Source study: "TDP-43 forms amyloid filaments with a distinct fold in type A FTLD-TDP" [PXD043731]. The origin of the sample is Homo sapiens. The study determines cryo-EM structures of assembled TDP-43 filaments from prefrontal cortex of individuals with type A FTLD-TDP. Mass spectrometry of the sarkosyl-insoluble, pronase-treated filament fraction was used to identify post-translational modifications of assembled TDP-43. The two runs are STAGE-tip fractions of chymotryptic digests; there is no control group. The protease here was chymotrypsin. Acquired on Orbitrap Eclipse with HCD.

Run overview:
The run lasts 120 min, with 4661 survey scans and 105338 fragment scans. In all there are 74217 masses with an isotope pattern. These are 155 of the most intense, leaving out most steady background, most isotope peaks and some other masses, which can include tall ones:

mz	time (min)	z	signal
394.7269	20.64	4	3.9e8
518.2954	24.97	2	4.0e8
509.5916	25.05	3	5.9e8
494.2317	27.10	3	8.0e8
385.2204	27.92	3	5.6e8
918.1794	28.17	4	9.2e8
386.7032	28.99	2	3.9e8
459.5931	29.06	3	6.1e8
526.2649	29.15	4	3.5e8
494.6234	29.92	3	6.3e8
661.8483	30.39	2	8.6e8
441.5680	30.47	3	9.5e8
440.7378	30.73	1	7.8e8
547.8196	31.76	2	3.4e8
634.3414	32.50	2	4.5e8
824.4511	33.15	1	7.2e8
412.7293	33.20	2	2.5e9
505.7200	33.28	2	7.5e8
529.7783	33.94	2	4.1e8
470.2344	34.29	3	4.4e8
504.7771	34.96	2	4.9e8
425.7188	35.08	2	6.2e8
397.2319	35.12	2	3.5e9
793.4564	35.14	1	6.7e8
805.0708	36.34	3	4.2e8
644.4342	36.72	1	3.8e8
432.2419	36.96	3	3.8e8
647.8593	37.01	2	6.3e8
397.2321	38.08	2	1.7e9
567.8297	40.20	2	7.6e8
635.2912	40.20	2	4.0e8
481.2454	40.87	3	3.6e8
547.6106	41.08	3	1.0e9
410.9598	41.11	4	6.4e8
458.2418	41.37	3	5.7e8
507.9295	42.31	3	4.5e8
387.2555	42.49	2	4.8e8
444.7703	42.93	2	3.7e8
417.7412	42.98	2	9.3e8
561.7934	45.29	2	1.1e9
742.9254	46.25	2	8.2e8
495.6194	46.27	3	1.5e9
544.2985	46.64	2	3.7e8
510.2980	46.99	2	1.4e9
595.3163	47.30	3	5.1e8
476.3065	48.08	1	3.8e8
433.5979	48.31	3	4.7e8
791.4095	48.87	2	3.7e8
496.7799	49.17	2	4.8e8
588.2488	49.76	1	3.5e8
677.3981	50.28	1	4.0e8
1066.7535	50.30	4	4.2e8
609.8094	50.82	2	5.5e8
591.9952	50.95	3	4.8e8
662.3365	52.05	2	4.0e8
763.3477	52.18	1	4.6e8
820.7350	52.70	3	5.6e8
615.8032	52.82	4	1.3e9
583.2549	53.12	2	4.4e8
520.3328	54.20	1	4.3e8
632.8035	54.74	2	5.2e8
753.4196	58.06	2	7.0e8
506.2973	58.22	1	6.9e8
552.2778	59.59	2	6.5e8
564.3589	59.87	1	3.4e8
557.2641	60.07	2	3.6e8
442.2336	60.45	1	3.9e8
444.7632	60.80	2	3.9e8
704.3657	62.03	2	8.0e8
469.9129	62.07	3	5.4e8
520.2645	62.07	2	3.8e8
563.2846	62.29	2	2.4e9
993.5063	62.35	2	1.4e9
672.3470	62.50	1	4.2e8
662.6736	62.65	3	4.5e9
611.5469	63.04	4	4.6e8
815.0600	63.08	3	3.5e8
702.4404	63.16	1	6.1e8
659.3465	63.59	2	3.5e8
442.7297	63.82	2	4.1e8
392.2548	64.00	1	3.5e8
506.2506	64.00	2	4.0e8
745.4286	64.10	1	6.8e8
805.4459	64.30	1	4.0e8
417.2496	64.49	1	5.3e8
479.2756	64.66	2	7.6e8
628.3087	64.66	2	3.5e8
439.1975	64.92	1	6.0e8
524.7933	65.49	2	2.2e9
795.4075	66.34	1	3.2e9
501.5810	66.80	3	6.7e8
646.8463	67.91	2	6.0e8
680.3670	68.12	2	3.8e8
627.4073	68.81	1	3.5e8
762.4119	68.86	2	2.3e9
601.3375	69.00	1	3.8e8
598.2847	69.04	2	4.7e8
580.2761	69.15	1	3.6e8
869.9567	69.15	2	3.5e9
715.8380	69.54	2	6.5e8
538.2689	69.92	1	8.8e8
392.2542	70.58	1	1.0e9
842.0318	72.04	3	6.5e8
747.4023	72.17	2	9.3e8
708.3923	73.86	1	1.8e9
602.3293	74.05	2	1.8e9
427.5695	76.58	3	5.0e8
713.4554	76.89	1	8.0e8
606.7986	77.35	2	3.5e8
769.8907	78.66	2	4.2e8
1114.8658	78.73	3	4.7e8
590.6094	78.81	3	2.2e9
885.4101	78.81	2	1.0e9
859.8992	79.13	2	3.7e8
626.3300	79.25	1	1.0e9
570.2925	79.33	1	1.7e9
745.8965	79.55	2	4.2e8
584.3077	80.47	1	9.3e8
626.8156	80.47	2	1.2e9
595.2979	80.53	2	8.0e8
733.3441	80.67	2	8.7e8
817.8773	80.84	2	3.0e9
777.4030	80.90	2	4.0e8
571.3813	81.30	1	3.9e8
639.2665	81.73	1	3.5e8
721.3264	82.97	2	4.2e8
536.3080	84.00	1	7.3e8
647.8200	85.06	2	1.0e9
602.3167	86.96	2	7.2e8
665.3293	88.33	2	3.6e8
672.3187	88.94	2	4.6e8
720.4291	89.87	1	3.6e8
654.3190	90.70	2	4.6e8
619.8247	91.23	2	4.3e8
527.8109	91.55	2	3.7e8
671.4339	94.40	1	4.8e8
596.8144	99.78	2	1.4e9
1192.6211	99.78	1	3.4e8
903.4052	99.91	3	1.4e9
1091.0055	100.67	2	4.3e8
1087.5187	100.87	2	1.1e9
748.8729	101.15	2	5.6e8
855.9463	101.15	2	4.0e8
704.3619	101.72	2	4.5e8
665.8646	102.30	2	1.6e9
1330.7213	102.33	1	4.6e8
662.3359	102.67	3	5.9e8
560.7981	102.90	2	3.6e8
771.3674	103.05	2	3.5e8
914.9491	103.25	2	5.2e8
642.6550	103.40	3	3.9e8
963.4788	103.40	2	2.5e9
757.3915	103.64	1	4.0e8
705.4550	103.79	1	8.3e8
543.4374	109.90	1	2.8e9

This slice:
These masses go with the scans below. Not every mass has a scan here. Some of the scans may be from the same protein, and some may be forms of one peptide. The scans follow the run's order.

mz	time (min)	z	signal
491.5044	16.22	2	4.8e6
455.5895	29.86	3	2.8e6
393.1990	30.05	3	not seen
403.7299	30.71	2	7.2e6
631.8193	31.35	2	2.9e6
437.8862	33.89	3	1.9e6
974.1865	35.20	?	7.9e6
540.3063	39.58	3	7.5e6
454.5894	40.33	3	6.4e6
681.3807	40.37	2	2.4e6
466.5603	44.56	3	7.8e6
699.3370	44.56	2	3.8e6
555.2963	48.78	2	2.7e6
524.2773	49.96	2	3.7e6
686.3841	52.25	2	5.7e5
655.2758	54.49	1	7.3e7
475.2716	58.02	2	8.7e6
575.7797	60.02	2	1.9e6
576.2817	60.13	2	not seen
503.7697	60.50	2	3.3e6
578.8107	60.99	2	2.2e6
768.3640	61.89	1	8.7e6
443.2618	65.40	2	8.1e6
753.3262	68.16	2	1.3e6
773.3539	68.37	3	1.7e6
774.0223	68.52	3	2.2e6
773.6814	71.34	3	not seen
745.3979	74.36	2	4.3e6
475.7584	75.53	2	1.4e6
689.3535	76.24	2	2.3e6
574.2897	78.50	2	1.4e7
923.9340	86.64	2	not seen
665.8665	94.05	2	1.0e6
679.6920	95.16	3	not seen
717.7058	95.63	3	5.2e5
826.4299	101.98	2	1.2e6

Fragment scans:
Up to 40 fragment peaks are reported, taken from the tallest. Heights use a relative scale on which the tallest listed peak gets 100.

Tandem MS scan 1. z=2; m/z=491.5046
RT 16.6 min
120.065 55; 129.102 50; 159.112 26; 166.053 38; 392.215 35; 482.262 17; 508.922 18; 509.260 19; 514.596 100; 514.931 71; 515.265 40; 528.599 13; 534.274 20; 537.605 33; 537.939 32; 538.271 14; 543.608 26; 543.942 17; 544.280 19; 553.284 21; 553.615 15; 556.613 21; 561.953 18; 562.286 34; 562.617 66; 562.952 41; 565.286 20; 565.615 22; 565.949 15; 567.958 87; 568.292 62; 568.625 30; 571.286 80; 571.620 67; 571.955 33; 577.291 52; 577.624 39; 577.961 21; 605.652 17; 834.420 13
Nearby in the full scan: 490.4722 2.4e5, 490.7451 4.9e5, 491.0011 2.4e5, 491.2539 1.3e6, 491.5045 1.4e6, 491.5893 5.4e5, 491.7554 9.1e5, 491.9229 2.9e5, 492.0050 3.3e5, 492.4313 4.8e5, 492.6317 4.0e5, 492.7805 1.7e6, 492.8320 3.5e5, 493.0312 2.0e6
Proposed peptide: unknown

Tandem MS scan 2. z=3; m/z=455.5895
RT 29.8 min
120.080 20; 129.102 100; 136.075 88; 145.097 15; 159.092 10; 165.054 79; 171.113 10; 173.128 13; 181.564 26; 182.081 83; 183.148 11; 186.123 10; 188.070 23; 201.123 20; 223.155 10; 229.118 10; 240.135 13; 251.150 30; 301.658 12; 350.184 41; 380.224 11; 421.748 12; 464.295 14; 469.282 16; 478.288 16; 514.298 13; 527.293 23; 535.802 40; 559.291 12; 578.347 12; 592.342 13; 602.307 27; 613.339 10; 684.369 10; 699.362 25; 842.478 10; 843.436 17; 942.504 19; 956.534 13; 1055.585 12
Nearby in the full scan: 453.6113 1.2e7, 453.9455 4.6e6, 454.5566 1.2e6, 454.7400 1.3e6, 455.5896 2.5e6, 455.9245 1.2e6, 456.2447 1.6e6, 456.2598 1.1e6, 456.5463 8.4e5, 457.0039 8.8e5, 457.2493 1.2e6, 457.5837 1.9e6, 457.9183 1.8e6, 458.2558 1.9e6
Proposed peptide: KVNRDKTIDLY 0.99
Source protein: Rho guanine nucleotide exchange factor 12 (ARHGEF12, Q9NZN5)
Matched peaks: 182.08 [y(1)], 613.34 [b(5)], 842.48 [b(7)], 421.75 [b(7)(2+)], 478.29 [b(8)(2+)], 535.80 [b(9)(2+)], 592.34 [b(10)(2+)], 469.28 [b(8)-18(2+)], 527.29 [b(9)-17(2+)], 136.08 [Imm-Y]

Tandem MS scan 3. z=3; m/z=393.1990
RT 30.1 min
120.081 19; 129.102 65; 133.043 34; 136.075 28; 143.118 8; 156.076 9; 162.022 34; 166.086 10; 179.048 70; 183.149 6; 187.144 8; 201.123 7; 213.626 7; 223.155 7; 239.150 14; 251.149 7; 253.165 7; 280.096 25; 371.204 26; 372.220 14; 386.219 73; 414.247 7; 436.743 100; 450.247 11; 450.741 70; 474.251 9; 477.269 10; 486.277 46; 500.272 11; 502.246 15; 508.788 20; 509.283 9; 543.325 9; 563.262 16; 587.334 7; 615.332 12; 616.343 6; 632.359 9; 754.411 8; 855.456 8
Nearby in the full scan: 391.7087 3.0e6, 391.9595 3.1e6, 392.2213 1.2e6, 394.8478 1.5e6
Proposed peptide: VRDMIREVC[Carbamidomethyl] 0.99
Source protein: Large ribosomal subunit protein eL36 (RPL36, Q9Y3U8)
Matched peaks: 179.05 [y(1)], 563.26 [y(4)], 371.20 [b(3)], 502.25 [b(4)], 615.33 [b(5)], 386.22 [b(6)(2+)], 450.74 [b(7)(2+)], 500.27 [b(8)(2+)], 239.15 [b(2)-17], 120.08 [b(2)-17(2+)], 754.41 [b(6)-17], 474.25 [a(4)], 587.33 [a(5)], 133.04 [Imm-C(cam)]

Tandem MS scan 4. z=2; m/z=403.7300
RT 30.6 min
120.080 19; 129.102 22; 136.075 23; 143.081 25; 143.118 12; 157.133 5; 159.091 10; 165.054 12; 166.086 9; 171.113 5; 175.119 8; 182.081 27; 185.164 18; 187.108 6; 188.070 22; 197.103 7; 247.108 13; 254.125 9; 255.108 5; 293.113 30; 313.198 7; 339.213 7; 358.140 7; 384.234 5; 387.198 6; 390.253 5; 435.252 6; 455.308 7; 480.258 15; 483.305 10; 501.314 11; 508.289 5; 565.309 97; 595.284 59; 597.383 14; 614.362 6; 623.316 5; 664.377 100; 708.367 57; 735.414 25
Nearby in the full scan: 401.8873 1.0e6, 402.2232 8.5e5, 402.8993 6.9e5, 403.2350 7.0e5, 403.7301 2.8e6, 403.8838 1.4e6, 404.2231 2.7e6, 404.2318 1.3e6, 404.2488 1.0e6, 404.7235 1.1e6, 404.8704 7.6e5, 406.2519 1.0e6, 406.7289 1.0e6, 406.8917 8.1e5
Proposed peptide: AAVGRGLY 0.65; else AAVNRLY 0.30
Another sequence also explains some of the peaks.
Source protein: WD repeat-containing protein 41 (WDR41, Q9HAD4), if the peptide is right
Matched peaks, taking the likeliest candidate: 182.08 [y(1)], 508.29 [y(4)], 565.31 [y(5)], 664.38 [y(6)], 735.41 [y(7)], 143.08 [b(2)], 143.12 [internal AV-28], 171.11 [internal AV], 313.20 [internal VGR], 384.23 [internal AVGR], 136.08 [Imm-Y]

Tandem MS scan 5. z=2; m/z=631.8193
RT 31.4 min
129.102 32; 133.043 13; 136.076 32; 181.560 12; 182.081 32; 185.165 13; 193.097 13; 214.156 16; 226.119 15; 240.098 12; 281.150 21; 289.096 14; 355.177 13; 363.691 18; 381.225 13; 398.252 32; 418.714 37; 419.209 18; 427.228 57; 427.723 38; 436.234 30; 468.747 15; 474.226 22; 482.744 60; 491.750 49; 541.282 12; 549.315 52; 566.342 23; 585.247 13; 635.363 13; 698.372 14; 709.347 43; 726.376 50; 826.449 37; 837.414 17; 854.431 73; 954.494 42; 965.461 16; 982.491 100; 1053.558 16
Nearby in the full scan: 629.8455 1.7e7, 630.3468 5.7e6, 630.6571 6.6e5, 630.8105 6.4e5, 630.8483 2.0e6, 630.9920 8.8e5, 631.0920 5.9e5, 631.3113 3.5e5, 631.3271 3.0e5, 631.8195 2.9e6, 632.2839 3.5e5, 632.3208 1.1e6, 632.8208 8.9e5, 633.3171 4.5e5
Proposed peptide: QLRPAC[Carbamidomethyl]QQVY 0.99
Source protein: Membrane-associated phosphatidylinositol transfer protein 2 (PITPNM2, Q9BZ72)
Matched peaks: 182.08 [y(1)], 281.15 [y(2)], 398.25 [b(3)], 566.34 [b(5)], 726.38 [b(6)], 363.69 [b(6)(2+)], 854.43 [b(7)], 427.72 [b(7)(2+)], 982.49 [b(8)], 491.75 [b(8)(2+)], 541.28 [b(9)(2+)], 381.23 [b(3)-17], 549.32 [b(5)-17], 709.35 [b(6)-17], 355.18 [b(6)-17(2+)], 837.41 [b(7)-17], 418.71 [b(7)-18(2+)], 419.21 [b(7)-17(2+)], 965.46 [b(8)-17], 482.74 [b(8)-18(2+)], 214.16 [a(2)], 954.49 [a(8)], 289.10 [internal C[Carbamidomethyl]Q], 585.25 [internal PAC[Carbamidomethyl]QQ], 133.04 [Imm-C(cam)], 136.08 [Imm-Y]

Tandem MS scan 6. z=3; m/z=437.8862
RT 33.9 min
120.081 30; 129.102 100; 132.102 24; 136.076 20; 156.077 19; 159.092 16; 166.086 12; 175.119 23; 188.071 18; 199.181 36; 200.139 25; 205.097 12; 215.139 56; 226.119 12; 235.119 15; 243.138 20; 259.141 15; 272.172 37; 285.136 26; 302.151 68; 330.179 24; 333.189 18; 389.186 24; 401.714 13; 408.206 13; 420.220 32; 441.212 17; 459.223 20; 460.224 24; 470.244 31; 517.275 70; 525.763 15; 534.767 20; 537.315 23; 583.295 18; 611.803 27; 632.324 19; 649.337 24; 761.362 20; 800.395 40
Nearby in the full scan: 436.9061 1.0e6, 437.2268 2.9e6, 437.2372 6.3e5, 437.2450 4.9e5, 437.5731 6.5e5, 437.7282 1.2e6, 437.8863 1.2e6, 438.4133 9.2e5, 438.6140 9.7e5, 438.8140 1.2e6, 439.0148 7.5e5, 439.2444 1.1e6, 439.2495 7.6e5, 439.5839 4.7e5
Proposed peptide: NLFHPADPSASR 0.99
Source protein: Membrane-associated phosphatidylinositol transfer protein 2 (PITPNM2, Q9BZ72)
Matched peaks: 175.12 [y(1)], 333.19 [y(3)], 420.22 [y(4)], 517.28 [y(5)], 259.14 [y(5)(2+)], 800.40 [y(8)], 460.22 [y(9)-18(2+)], 389.19 [b(7)-18(2+)], 200.14 [a(2)], 120.08 [Imm-F]

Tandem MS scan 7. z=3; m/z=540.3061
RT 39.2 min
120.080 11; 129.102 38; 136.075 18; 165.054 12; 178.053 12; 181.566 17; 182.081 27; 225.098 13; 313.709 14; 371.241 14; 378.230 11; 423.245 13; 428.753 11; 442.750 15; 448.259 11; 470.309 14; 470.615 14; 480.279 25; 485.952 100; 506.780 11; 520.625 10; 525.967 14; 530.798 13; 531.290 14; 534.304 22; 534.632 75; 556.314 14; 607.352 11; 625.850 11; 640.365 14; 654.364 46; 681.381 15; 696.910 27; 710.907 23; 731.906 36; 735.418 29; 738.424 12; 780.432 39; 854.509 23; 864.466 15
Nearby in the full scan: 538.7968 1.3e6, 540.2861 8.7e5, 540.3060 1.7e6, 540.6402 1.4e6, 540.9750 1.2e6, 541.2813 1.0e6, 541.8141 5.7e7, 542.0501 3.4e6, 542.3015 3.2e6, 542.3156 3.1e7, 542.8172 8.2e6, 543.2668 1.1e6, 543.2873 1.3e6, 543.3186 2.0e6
Proposed peptide: RTIVREEGAVRGLY 0.99
Source protein: Mitochondrial coenzyme A transporter SLC25A42 (SLC25A42, Q86VD7)
Matched peaks: 182.08 [y(1)], 607.35 [y(5)], 735.42 [y(7)], 864.47 [y(8)], 681.38 [y(12)(2+)], 731.91 [y(13)(2+)], 371.24 [b(3)], 470.31 [b(4)], 313.71 [b(5)(2+)], 378.23 [b(6)(2+)], 442.75 [b(7)(2+)], 506.78 [b(9)(2+)], 556.31 [b(10)(2+)], 738.42 [b(6)-17], 625.85 [b(11)-17(2+)], 654.36 [b(12)-17(2+)], 710.91 [b(13)-17(2+)], 534.30 [precursor-18(3+)], 534.63 [precursor-17(3+)], 136.08 [Imm-Y]

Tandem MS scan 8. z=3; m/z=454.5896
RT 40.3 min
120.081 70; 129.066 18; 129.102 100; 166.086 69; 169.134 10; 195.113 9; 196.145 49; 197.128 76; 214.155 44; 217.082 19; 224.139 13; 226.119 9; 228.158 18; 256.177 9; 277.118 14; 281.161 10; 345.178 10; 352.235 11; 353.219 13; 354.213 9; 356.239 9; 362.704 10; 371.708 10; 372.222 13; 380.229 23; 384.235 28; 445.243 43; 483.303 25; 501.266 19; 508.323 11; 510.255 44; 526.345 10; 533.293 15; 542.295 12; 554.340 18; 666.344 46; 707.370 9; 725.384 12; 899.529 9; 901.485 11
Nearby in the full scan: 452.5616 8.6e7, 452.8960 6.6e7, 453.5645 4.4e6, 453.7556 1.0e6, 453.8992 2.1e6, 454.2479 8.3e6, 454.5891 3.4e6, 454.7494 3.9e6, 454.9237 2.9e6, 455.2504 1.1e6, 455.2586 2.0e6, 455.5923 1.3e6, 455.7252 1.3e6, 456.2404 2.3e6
Proposed peptide: VRQVATDNKALF 0.99
Source protein: Rho guanine nucleotide exchange factor 12 (ARHGEF12, Q9NZN5)
Matched peaks: 166.09 [y(1)], 707.37 [y(6)], 256.18 [b(2)], 384.24 [b(3)], 483.30 [b(4)], 554.34 [b(5)], 542.30 [b(10)(2+)], 120.08 [b(2)-17(2+)], 533.29 [b(10)-18(2+)], 356.24 [a(3)], 526.35 [a(5)]

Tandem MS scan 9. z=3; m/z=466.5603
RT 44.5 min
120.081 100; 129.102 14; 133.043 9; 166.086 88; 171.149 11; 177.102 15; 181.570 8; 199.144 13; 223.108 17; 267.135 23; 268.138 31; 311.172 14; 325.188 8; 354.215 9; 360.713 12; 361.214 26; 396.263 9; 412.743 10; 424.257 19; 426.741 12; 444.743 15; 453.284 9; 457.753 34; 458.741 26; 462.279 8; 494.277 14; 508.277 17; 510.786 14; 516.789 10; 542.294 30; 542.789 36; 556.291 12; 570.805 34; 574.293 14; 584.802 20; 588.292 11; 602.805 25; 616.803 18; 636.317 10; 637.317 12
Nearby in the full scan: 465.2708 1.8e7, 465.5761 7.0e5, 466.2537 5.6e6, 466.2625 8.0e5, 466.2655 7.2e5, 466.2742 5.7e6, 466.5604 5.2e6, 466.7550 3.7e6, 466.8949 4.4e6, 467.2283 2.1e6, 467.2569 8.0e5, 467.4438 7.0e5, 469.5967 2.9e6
Proposed peptide: VRDM[Oxidation]IREVC[Carbamidomethyl]GF 0.90
Source protein: Large ribosomal subunit protein eL36 (RPL36, Q9Y3U8)
Matched peaks: 166.09 [y(1)], 223.11 [y(2)], 458.74 [b(7)(2+)], 508.28 [b(8)(2+)], 588.29 [b(9)(2+)], 616.80 [b(10)(2+)], 120.08 [b(2)-17(2+)], 177.10 [b(3)-18(2+)], 133.04 [Imm-C(cam)]

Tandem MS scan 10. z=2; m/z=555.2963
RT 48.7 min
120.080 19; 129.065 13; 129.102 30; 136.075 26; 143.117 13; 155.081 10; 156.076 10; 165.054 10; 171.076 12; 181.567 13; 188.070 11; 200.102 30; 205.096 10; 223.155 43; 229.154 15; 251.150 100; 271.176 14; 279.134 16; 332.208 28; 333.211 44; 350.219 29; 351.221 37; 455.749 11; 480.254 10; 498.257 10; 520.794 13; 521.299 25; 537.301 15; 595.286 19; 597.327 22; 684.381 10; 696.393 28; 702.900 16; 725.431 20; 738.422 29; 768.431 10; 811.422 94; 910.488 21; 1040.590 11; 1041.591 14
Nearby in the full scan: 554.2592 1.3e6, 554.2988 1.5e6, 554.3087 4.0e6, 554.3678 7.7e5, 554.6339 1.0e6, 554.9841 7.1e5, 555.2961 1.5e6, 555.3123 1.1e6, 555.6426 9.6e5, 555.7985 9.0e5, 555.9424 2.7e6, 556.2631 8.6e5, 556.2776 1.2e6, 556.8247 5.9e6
Proposed peptide: AGAVDVVRHW 0.99
Source protein: Membrane-associated phosphatidylinositol transfer protein 2 (PITPNM2, Q9BZ72) (or a close relative)
Matched peaks: 205.10 [y(1)], 498.26 [y(3)], 597.33 [y(4)], 696.39 [y(5)], 811.42 [y(6)], 910.49 [y(7)], 455.75 [y(7)(2+)], 129.07 [b(2)], 200.10 [b(3)], 768.43 [b(8)]

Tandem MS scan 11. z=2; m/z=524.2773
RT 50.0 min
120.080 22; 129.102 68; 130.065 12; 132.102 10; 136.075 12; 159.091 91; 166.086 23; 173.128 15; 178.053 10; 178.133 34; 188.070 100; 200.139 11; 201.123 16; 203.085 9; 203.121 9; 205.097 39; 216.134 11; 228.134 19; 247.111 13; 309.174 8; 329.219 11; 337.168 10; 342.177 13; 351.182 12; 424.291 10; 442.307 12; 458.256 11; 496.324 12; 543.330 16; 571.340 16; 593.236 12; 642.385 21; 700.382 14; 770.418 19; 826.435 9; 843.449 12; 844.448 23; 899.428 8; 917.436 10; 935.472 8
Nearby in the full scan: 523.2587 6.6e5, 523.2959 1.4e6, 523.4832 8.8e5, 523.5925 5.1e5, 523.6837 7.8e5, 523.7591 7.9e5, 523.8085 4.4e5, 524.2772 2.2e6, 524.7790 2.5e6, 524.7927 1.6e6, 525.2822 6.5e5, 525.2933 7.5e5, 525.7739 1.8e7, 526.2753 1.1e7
Proposed peptide: LSKLEASNW 0.99
Source protein: Myotubularin-related protein 9 (MTMR9, Q96QG7)
Matched peaks: 205.10 [y(1)], 201.12 [b(2)], 329.22 [b(3)], 442.31 [b(4)], 571.34 [b(5)], 642.39 [b(6)], 843.45 [b(8)], 917.44 [y(8)-17], 424.29 [b(4)-18], 826.44 [b(8)-17], 173.13 [a(2)], 159.09 [Imm-W]

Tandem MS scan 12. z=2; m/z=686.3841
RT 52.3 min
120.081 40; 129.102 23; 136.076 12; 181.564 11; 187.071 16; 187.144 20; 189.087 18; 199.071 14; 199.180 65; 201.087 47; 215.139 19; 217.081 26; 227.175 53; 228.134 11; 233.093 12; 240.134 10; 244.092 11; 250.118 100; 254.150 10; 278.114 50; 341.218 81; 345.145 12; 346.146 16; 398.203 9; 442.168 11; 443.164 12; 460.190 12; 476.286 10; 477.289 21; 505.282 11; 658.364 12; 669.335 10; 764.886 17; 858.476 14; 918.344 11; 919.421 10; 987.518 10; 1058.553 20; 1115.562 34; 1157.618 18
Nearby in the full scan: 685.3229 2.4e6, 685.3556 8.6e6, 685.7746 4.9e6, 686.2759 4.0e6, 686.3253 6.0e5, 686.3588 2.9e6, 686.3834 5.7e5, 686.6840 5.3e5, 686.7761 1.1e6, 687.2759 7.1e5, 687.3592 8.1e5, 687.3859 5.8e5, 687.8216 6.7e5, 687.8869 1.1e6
Proposed peptide: TIVAESLQQVRQ 0.90
Source protein: Signal transducer and activator of transcription 1-alpha/beta (STAT1, P42224)
Matched peaks: 658.36 [y(5)], 858.48 [y(7)], 987.52 [y(8)], 1058.55 [y(9)], 1157.62 [y(10)], 215.14 [b(2)], 187.14 [a(2)]

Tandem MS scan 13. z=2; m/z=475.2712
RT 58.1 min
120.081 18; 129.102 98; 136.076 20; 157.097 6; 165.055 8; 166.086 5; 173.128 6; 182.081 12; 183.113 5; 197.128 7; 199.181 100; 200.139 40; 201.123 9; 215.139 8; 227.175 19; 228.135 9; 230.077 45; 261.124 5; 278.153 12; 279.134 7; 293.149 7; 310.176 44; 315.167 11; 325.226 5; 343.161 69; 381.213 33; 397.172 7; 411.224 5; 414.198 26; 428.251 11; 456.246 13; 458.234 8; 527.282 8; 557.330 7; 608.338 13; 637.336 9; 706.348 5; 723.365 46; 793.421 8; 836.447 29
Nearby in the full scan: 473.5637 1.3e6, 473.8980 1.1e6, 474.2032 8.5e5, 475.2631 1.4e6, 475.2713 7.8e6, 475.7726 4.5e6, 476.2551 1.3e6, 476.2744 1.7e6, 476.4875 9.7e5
Proposed peptide: LLDNIAKY 0.99
Source protein: Rho guanine nucleotide exchange factor 12 (ARHGEF12, Q9NZN5)
Matched peaks: 182.08 [y(1)], 310.18 [y(2)], 381.21 [y(3)], 608.34 [y(5)], 723.37 [y(6)], 836.45 [y(7)], 227.18 [b(2)], 456.25 [b(4)], 293.15 [y(2)-17], 706.35 [y(6)-17], 199.18 [a(2)], 428.25 [a(4)], 200.14 [internal AK], 228.14 [internal NI], 230.08 [internal DN], 343.16 [internal LDN], 414.20 [internal DNIA], 136.08 [Imm-Y]

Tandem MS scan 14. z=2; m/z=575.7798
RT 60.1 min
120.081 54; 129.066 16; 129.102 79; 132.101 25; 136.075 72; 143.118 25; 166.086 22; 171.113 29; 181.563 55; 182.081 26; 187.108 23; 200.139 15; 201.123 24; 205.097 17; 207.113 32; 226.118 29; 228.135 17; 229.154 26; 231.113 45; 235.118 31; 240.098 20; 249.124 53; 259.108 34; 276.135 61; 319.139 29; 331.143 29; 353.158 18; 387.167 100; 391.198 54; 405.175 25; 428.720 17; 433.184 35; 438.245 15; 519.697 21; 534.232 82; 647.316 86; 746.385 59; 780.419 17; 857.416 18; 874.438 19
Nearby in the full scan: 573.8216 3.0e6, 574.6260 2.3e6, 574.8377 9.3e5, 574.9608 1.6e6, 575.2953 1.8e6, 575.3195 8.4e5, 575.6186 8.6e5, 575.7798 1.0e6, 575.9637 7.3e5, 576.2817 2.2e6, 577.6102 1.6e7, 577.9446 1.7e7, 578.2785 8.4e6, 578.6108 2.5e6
Proposed peptide: EFQVITGGHY 0.99
Source protein: Transmembrane emp24 domain-containing protein 7 (TMED7, Q9Y3B3) (or a close relative)
Matched peaks: 182.08 [y(1)], 319.14 [y(2)], 433.18 [y(4)], 534.23 [y(5)], 647.32 [y(6)], 746.39 [y(7)], 874.44 [y(8)], 405.18 [b(3)], 857.42 [y(8)-17], 428.72 [y(8)-18(2+)], 259.11 [b(2)-18], 387.17 [b(3)-18], 249.12 [a(2)], 200.14 [internal QV-28], 228.14 [internal QV], 276.14 [internal FQ], 353.16 [internal TGGH], 120.08 [Imm-F], 136.08 [Imm-Y]

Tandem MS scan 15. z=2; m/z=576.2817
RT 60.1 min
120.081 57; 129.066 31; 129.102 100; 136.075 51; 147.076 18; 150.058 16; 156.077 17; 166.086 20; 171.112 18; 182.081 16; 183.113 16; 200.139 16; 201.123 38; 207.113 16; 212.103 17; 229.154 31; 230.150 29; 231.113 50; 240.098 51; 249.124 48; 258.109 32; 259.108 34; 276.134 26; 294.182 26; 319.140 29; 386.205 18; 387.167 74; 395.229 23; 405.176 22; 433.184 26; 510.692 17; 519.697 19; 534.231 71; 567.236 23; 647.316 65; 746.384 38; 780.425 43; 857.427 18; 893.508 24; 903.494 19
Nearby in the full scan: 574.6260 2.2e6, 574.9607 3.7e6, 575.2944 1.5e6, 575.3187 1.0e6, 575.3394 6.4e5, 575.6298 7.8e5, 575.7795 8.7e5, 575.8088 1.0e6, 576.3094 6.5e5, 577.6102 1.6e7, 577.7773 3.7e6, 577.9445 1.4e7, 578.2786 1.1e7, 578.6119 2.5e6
Proposed peptide: EFQVITGGHY with an M+1 precursor 0.99
Source protein: Transmembrane emp24 domain-containing protein 7 (TMED7, Q9Y3B3) (or a close relative)
Matched peaks: 182.08 [y(1)], 319.14 [y(2)], 433.18 [y(4)], 534.23 [y(5)], 647.32 [y(6)], 746.38 [y(7)], 405.18 [b(3)], 259.11 [b(2)-18], 387.17 [b(3)-18], 249.12 [a(2)], 276.13 [internal FQ], 120.08 [Imm-F], 136.08 [Imm-Y]

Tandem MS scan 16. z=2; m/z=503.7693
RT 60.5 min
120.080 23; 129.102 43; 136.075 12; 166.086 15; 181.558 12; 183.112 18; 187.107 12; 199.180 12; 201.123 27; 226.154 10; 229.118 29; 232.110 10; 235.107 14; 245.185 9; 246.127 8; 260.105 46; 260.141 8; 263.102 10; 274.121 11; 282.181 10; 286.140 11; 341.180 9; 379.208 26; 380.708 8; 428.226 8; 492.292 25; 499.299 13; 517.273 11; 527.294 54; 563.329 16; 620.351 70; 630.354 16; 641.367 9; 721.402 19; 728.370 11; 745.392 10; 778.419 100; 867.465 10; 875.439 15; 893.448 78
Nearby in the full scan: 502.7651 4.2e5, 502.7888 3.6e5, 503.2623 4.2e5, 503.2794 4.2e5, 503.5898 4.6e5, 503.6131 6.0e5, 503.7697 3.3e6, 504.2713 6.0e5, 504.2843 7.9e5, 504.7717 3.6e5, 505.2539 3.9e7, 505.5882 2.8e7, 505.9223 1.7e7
Proposed peptide: LDGTGALGRF 0.99
Source protein: Membrane-associated phosphatidylinositol transfer protein 2 (PITPNM2, Q9BZ72)
Matched peaks: 166.09 [y(1)], 379.21 [y(3)], 492.29 [y(4)], 563.33 [y(5)], 620.35 [y(6)], 721.40 [y(7)], 778.42 [y(8)], 893.45 [y(9)], 229.12 [b(2)], 286.14 [b(3)], 380.71 [y(8)-18(2+)], 875.44 [y(9)-18], 201.12 [a(2)], 120.08 [Imm-F]

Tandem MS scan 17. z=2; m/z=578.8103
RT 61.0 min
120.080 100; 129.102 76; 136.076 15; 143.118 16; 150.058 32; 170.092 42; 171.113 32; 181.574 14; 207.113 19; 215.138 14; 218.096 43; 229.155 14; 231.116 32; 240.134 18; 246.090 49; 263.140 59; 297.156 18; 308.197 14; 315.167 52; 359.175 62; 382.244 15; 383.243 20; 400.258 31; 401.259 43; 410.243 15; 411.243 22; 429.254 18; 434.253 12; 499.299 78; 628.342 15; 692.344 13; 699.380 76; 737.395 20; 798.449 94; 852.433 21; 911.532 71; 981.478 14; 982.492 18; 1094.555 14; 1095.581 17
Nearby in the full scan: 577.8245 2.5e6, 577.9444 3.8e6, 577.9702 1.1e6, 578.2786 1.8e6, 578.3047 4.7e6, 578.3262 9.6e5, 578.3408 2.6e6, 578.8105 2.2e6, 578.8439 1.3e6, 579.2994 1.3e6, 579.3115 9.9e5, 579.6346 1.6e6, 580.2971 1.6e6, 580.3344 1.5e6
Proposed peptide: NMLVAEPRNL 0.99
Source protein: Signal transducer and activator of transcription 1-alpha/beta (STAT1, P42224)
Matched peaks: 499.30 [y(4)], 628.34 [y(5)], 699.38 [y(6)], 798.45 [y(7)], 911.53 [y(8)], 246.09 [b(2)], 359.18 [b(3)], 218.10 [a(2)]

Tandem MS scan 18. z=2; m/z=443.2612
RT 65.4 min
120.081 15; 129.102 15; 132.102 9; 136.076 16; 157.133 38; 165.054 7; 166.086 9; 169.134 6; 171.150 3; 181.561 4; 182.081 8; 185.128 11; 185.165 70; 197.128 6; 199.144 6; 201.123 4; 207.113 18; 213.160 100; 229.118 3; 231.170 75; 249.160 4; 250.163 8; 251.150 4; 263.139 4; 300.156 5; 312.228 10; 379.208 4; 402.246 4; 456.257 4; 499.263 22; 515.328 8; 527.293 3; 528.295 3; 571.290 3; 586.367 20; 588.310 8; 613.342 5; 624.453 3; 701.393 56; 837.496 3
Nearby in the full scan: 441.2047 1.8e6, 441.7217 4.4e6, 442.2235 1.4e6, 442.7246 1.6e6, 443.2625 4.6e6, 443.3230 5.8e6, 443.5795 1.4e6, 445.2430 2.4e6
Proposed peptide: ALDALRNL 0.98
Source protein: Rho guanine nucleotide exchange factor 12 (ARHGEF12, Q9NZN5)
Matched peaks: 132.10 [y(1)], 402.25 [y(3)], 515.33 [y(4)], 586.37 [y(5)], 701.39 [y(6)], 185.13 [b(2)], 300.16 [b(3)], 229.12 [y(2)-17], 157.13 [a(2)], 456.26 [internal DALR]

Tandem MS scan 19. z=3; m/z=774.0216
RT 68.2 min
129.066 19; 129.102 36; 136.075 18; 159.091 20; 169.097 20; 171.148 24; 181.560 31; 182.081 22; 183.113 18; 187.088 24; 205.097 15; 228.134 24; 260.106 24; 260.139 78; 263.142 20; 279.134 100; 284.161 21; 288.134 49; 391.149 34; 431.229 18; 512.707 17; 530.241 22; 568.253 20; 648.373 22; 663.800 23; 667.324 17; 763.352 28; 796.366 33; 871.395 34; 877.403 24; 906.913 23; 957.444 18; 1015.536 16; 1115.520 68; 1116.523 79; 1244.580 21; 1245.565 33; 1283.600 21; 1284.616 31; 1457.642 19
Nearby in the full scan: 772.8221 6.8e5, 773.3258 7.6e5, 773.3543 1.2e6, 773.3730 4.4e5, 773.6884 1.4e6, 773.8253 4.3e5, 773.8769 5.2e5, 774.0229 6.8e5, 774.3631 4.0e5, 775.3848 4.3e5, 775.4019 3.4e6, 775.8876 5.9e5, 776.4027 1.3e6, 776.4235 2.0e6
Proposed peptide: TWVERSQNGGEPDFHAVEPY with an M+2 precursor 0.70; else TWVERSQN[Deamidated]GGEPDFHAVEPY with an M+1 precursor 0.20
The 1 Da shift has two readings: isotope or deamidation.
Source protein: Signal transducer and activator of transcription 1-alpha/beta (STAT1, P42224)
Matched peaks, taking the likeliest candidate: 182.08 [y(1)], 279.13 [y(2)], 288.13 [b(2)], 1115.52 [b(10)], 260.14 [a(2)], 568.25 [internal PDFHA], 667.32 [internal PDFHAV], 136.08 [Imm-Y], 159.09 [Imm-W], 1116.52 [b(10) iso1]

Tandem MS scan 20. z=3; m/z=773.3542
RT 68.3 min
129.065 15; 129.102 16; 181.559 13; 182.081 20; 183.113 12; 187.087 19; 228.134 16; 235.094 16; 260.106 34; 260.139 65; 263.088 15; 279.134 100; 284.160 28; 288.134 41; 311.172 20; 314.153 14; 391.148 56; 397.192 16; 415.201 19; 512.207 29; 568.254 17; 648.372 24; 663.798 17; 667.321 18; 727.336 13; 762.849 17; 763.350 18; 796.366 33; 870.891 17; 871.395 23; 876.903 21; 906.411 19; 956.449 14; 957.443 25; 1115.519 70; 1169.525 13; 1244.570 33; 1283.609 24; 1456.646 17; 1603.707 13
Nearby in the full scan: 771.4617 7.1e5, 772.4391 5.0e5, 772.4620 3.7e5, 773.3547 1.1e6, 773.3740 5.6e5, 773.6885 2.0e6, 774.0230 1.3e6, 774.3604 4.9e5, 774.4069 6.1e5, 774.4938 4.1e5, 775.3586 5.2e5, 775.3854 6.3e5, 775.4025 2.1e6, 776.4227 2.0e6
Proposed peptide: TWVERSQNGGEPDFHAVEPY 0.90
Source protein: Signal transducer and activator of transcription 1-alpha/beta (STAT1, P42224)
Matched peaks: 182.08 [y(1)], 279.13 [y(2)], 288.13 [b(2)], 1115.52 [b(10)], 1244.57 [b(11)], 1456.65 [b(13)], 1603.71 [b(14)], 870.89 [b(15)(2+)], 906.41 [b(16)(2+)], 260.14 [a(2)], 568.25 [internal PDFHA], 667.32 [internal PDFHAV], 871.40 [b(15)(2+) iso1]

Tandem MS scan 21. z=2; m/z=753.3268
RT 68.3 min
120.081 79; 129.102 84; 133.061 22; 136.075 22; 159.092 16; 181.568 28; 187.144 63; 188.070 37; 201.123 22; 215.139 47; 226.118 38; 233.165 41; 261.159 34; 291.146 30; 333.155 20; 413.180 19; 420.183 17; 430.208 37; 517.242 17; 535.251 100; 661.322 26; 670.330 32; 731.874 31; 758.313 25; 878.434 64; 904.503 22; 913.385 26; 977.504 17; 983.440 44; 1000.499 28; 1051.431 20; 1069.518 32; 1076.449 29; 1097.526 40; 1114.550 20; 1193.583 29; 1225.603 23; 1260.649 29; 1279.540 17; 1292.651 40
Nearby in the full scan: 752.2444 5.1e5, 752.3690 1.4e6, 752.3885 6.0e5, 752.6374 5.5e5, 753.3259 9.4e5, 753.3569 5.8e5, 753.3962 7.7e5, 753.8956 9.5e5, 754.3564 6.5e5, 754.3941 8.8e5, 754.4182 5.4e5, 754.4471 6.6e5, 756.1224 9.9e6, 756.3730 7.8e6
Proposed peptide: GGGFEQEAHYPQW 0.80
Source protein: Myotubularin-related protein 9 (MTMR9, Q96QG7), if the peptide is right
Matched peaks: 333.16 [y(2)], 430.21 [y(3)], 913.39 [b(9)], 1076.45 [b(10)], 413.18 [y(3)-17], 758.31 [b(8)-18], 120.08 [Imm-F], 136.08 [Imm-Y], 159.09 [Imm-W]

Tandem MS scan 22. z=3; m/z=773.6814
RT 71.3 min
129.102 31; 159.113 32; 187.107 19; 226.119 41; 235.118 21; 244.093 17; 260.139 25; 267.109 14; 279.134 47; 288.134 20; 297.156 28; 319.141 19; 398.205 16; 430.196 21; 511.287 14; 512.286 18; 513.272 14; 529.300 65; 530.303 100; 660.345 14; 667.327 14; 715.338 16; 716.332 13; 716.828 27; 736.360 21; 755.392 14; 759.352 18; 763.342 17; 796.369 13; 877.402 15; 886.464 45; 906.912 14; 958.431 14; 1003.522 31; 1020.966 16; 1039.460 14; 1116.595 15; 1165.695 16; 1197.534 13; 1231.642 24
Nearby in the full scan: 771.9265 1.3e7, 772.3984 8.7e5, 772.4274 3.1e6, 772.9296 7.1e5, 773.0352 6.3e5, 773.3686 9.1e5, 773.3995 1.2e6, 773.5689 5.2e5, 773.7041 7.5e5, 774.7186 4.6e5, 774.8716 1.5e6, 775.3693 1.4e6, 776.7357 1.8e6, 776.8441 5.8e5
Relative to scan 20, this peptide measures about 0.98 Da heavier. Recurring here: that scan's b(2) and y(2). Moved by the same mass, divided by the ion's charge: scan 20's b(16)(2+) to 906.91.
Proposed peptide: TWVERSQN[Deamidated]GGEPDFHAVEPY 0.55
Source protein: Signal transducer and activator of transcription 1-alpha/beta (STAT1, P42224), if the peptide is right
Matched peaks: 279.13 [y(2)], 715.34 [y(6)], 288.13 [b(2)], 906.91 [b(16)(2+)], 1020.97 [b(18)(2+)], 260.14 [a(2)]

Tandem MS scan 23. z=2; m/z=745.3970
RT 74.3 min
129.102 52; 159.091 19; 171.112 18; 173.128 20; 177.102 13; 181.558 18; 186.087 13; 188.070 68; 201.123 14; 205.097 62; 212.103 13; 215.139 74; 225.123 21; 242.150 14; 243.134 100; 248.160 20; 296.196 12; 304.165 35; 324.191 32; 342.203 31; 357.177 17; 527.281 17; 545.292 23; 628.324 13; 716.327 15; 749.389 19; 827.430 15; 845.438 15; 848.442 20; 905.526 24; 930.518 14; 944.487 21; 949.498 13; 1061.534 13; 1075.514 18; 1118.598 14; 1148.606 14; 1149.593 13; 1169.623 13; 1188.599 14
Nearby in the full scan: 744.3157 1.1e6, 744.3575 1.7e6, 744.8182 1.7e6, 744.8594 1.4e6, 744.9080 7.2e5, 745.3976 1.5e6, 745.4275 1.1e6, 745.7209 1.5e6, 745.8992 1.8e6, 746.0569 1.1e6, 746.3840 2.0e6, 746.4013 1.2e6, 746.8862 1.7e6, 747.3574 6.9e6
Proposed peptide: ELVAQTVSEKTVW 0.99
Source protein: Rho guanine nucleotide exchange factor 12 (ARHGEF12, Q9NZN5)
Matched peaks: 205.10 [y(1)], 304.17 [y(2)], 749.39 [y(6)], 949.50 [y(8)], 243.13 [b(2)], 342.20 [b(3)], 225.12 [b(2)-18], 324.19 [b(3)-18], 215.14 [a(2)], 171.11 [internal VA], 173.13 [internal TV-28], 201.12 [internal TV], 159.09 [Imm-W]

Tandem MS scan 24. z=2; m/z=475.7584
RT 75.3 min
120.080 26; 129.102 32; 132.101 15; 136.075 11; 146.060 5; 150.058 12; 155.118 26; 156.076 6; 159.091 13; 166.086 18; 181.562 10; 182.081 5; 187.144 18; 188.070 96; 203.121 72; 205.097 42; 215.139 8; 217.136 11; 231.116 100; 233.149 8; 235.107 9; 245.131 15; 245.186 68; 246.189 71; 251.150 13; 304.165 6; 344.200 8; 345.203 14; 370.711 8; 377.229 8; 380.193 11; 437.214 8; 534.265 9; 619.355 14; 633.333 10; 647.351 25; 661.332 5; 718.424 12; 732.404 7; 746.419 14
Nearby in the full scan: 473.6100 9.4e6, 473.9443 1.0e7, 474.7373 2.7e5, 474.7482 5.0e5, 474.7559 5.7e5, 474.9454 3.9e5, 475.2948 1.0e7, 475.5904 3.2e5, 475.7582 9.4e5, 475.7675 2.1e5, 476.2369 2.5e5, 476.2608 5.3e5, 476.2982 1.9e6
Proposed peptide: IHEGPLVW 0.99
Source protein: Rho guanine nucleotide exchange factor 12 (ARHGEF12, Q9NZN5)
Matched peaks: 205.10 [y(1)], 304.17 [y(2)], 251.15 [b(2)], 380.19 [b(3)], 437.21 [b(4)], 534.27 [b(5)], 647.35 [b(6)], 746.42 [b(7)], 619.36 [a(6)], 718.42 [a(7)], 159.09 [Imm-W]

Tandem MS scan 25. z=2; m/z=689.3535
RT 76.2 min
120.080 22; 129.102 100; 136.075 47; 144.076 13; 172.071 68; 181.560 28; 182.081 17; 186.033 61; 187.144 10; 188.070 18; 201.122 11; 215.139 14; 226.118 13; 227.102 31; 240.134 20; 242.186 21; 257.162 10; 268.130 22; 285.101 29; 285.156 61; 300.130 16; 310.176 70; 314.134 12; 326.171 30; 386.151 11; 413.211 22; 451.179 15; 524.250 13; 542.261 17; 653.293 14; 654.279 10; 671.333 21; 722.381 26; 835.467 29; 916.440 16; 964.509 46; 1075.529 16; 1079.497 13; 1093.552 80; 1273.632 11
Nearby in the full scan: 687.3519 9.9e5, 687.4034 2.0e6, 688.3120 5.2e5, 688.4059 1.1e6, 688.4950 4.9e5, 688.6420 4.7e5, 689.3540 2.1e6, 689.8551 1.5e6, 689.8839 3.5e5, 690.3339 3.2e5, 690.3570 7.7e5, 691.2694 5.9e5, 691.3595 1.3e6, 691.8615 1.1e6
Proposed peptide: NGLEELNNAIKY 0.99
Source protein: Peroxisomal ATPase PEX1 (PEX1, O43933)
Matched peaks: 182.08 [y(1)], 310.18 [y(2)], 722.38 [y(6)], 835.47 [y(7)], 964.51 [y(8)], 1093.55 [y(9)], 172.07 [b(2)], 285.16 [b(3)], 268.13 [b(3)-17], 144.08 [a(2)], 257.16 [a(3)], 242.19 [internal IK], 300.13 [internal NNA], 413.21 [internal LNNA], 136.08 [Imm-Y]

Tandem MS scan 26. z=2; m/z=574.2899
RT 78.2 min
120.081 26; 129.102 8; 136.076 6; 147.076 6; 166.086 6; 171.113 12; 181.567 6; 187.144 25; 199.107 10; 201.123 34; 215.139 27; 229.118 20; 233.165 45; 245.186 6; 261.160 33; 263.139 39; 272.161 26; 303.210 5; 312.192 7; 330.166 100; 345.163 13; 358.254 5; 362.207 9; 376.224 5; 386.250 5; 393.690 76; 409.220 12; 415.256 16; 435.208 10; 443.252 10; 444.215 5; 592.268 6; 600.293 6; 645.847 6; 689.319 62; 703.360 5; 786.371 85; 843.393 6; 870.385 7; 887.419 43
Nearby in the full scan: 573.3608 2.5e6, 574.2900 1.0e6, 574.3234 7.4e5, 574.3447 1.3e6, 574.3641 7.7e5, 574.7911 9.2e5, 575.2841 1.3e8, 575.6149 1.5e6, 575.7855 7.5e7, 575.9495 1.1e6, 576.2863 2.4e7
Proposed peptide: FLTPPC[Carbamidomethyl]ARW 0.99
Source protein: Signal transducer and activator of transcription 1-alpha/beta (STAT1, P42224)
Matched peaks: 592.27 [y(4)], 689.32 [y(5)], 345.16 [y(5)(2+)], 786.37 [y(6)], 393.69 [y(6)(2+)], 887.42 [y(7)], 444.22 [y(7)(2+)], 261.16 [b(2)], 362.21 [b(3)], 870.39 [y(7)-17], 435.21 [y(7)-18(2+)], 233.17 [a(2)], 171.11 [internal TP-28], 187.14 [internal LT-28], 199.11 [internal TP], 215.14 [internal LT], 312.19 [internal LTP], 120.08 [Imm-F]

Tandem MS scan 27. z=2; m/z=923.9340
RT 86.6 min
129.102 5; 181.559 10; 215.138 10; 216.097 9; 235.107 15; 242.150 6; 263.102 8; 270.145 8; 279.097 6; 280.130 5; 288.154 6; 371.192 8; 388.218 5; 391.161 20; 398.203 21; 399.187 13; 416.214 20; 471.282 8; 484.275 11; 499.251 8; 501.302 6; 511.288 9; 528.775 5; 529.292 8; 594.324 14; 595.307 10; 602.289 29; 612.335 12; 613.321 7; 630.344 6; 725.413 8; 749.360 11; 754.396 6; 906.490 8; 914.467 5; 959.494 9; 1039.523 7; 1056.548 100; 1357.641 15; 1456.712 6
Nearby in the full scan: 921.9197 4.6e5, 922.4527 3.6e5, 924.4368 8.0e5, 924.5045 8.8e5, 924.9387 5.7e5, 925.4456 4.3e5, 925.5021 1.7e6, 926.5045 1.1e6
Proposed peptide: DFQVGEDPPLFPSENR 0.90
Source protein: Transmembrane emp24 domain-containing protein 7 (TMED7, Q9Y3B3) (or a close relative)
Matched peaks: 602.29 [y(5)], 749.36 [y(6)], 959.49 [y(8)], 1056.55 [y(9)], 528.78 [y(9)(2+)], 1357.64 [y(12)], 1456.71 [y(13)], 263.10 [b(2)], 391.16 [b(3)], 1039.52 [y(9)-17], 235.11 [a(2)]

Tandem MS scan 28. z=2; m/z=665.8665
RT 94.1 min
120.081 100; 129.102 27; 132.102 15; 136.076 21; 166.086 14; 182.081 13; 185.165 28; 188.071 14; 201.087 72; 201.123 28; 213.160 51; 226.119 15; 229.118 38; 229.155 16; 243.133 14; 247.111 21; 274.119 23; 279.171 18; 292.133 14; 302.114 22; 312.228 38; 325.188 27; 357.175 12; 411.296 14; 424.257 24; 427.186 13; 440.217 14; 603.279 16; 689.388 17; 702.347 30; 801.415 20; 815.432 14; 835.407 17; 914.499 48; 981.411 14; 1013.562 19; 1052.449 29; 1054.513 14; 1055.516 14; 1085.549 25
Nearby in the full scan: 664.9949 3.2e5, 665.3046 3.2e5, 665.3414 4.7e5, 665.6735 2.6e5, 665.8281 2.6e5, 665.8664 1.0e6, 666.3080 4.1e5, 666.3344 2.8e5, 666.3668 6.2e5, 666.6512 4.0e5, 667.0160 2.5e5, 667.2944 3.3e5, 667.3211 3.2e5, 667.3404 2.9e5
Proposed peptide: VLVVYDPGAVVEA 0.99
Source protein: Cell adhesion molecule 4 (CADM4, Q8NFZ8)
Matched peaks: 213.16 [b(2)], 312.23 [b(3)], 411.30 [b(4)], 689.39 [b(6)], 914.50 [b(9)], 1013.56 [b(10)], 201.09 [y(2)-18], 185.17 [a(2)], 226.12 [internal PGA], 325.19 [internal PGAV], 424.26 [internal PGAVV], 136.08 [Imm-Y]

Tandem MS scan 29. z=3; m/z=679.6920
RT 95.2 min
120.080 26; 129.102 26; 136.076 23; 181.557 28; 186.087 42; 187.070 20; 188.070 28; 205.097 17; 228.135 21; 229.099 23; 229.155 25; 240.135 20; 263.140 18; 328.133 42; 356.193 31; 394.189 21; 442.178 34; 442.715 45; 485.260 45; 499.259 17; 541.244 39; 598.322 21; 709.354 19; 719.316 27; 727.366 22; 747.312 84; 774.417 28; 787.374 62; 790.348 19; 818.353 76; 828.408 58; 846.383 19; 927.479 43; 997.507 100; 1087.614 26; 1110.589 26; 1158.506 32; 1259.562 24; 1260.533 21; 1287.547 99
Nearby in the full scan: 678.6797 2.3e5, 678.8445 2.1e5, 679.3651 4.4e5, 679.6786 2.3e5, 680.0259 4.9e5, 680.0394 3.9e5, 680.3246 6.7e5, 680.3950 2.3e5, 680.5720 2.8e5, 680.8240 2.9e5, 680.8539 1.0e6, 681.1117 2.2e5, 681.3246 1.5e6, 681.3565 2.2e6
Proposed peptide: AGTRTNEGPLIVTEELHSL 0.90
Source protein: Signal transducer and activator of transcription 1-alpha/beta (STAT1, P42224)
Matched peaks: 356.19 [y(3)], 598.32 [y(5)], 727.37 [y(6)], 828.41 [y(7)], 927.48 [y(8)], 787.37 [b(8)], 394.19 [b(8)(2+)], 442.72 [b(9)(2+)], 997.51 [b(10)], 499.26 [b(10)(2+)], 1110.59 [b(11)], 709.35 [y(6)-18]

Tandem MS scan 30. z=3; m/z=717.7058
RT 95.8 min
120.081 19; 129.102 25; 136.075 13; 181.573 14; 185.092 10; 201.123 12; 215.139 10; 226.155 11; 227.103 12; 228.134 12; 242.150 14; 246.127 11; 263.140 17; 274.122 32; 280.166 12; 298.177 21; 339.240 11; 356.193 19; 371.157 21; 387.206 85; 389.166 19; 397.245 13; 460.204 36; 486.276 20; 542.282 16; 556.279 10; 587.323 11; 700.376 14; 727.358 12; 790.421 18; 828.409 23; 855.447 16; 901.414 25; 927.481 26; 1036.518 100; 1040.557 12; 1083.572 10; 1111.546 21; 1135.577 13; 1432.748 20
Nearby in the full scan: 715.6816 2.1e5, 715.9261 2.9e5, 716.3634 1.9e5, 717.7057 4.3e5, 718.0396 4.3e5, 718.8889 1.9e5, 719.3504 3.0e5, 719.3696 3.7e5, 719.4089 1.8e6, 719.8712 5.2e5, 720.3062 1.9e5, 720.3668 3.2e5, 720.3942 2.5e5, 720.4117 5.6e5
Against scan 29, the neutral mass is about 114.04 Da heavier. The peaks in common include that scan's y(3), y(6), y(7) and y(8). Shifted by that mass, divided by the ion's charge: that scan's b(8) to 901.41 (b(9) here), b(10) to 1111.55 (b(11) here), b(10)(2+) to 556.28 (b(11)(2+) here).
Proposed peptide: NAGTRTNEGPLIVTEELHSL 0.90
Source protein: Signal transducer and activator of transcription 1-alpha/beta (STAT1, P42224)
Matched peaks: 356.19 [y(3)], 727.36 [y(6)], 828.41 [y(7)], 927.48 [y(8)], 1040.56 [y(9)], 901.41 [b(9)], 1111.55 [b(11)], 556.28 [b(11)(2+)], 201.12 [y(2)-18]

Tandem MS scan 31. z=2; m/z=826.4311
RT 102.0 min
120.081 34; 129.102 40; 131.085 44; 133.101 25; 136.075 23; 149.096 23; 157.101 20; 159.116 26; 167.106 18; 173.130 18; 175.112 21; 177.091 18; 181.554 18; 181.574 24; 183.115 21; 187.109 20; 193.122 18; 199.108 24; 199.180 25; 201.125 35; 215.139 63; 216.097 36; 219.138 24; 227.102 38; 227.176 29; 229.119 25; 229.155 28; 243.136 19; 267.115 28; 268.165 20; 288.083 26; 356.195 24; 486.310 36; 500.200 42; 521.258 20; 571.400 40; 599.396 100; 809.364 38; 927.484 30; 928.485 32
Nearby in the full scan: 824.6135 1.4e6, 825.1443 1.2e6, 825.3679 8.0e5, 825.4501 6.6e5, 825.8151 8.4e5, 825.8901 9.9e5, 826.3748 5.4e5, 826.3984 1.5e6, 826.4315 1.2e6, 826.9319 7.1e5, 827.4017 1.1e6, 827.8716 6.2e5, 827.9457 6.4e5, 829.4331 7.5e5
Proposed peptide: TNEGPLIVTEELHSL 0.45
Source protein: Signal transducer and activator of transcription 1-alpha/beta (STAT1, P42224), if the peptide is right
Matched peaks: 219.14 [y(2)], 356.20 [y(3)], 927.48 [y(8)], 216.10 [b(2)], 201.13 [y(2)-18], 928.49 [y(8) iso1]

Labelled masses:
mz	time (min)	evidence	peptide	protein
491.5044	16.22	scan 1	unknown	-
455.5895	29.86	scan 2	KVNRDKTIDLY	ARHGEF12
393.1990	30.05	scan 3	VRDMIREVC[Carbamidomethyl]	RPL36
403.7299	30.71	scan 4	AAVGRGLY (uncertain)	WDR41, if the peptide is right
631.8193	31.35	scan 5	QLRPAC[Carbamidomethyl]QQVY	PITPNM2
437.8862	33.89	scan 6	NLFHPADPSASR	PITPNM2
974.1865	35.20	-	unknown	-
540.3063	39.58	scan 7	RTIVREEGAVRGLY	SLC25A42
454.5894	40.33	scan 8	VRQVATDNKALF	ARHGEF12
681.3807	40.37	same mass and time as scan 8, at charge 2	VRQVATDNKALF	ARHGEF12
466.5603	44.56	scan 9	VRDM[Oxidation]IREVC[Carbamidomethyl]GF	RPL36
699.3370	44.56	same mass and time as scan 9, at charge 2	VRDM[Oxidation]IREVC[Carbamidomethyl]GF	RPL36
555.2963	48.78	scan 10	AGAVDVVRHW	PITPNM2 (or a close relative)
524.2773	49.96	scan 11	LSKLEASNW	MTMR9
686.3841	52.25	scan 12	TIVAESLQQVRQ	STAT1
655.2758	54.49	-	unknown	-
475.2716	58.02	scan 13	LLDNIAKY	ARHGEF12
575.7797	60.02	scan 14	EFQVITGGHY	TMED7 (or a close relative)
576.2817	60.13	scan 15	EFQVITGGHY with an M+1 precursor	TMED7 (or a close relative)
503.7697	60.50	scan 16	LDGTGALGRF	PITPNM2
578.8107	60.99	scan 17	NMLVAEPRNL	STAT1
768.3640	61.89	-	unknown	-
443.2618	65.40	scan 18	ALDALRNL	ARHGEF12
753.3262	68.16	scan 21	GGGFEQEAHYPQW (uncertain)	MTMR9, if the peptide is right
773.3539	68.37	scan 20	TWVERSQNGGEPDFHAVEPY	STAT1
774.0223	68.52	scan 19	TWVERSQNGGEPDFHAVEPY with an M+2 precursor (uncertain)	STAT1
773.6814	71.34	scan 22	TWVERSQN[Deamidated]GGEPDFHAVEPY (uncertain)	STAT1, if the peptide is right
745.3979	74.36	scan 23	ELVAQTVSEKTVW	ARHGEF12
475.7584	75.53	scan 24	IHEGPLVW	ARHGEF12
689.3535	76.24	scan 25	NGLEELNNAIKY	PEX1
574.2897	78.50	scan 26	FLTPPC[Carbamidomethyl]ARW	STAT1
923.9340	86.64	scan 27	DFQVGEDPPLFPSENR	TMED7 (or a close relative)
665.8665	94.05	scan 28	VLVVYDPGAVVEA	CADM4
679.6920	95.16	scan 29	AGTRTNEGPLIVTEELHSL	STAT1
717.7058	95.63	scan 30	NAGTRTNEGPLIVTEELHSL	STAT1
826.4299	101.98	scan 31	TNEGPLIVTEELHSL (only a guess)	STAT1, if the peptide is right

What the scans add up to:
- Scans 2, 8, 13, 18, 23 and 24: 6 peptides of Rho guanine nucleotide exchange factor 12 (ARHGEF12, Q9NZN5). These scans cover residues 943-950, 1021-1039, 1087-1098, 1111-1123 and 1249-1256 of its 1544 residues.
- Scans 3 and 9: 2 peptides of Large ribosomal subunit protein eL36 (RPL36, Q9Y3U8). These scans cover residues 40-50 of its 105 residues.
- Scans 5, 6, 10 and 16: 4 peptides of Membrane-associated phosphatidylinositol transfer protein 2 (PITPNM2, Q9BZ72). These scans cover residues 706-715, 747-768 and 1131-1140 of its 1349 residues. 1 of the peptides could also come from a close relative.
- Scans 12, 17, 19, 20, 26, 29 and 30: 6 peptides of Signal transducer and activator of transcription 1-alpha/beta (STAT1, P42224). These scans cover residues 264-275, 414-433, 475-484, 487-495 and 615-634 of its 750 residues. Scans 22 and 31 may belong here too.
- Scans 14, 15 and 27: 2 peptides of Transmembrane emp24 domain-containing protein 7 (TMED7, Q9Y3B3). These scans cover residues 62-71 and 125-140 of its 224 residues. Each could also come from a close relative.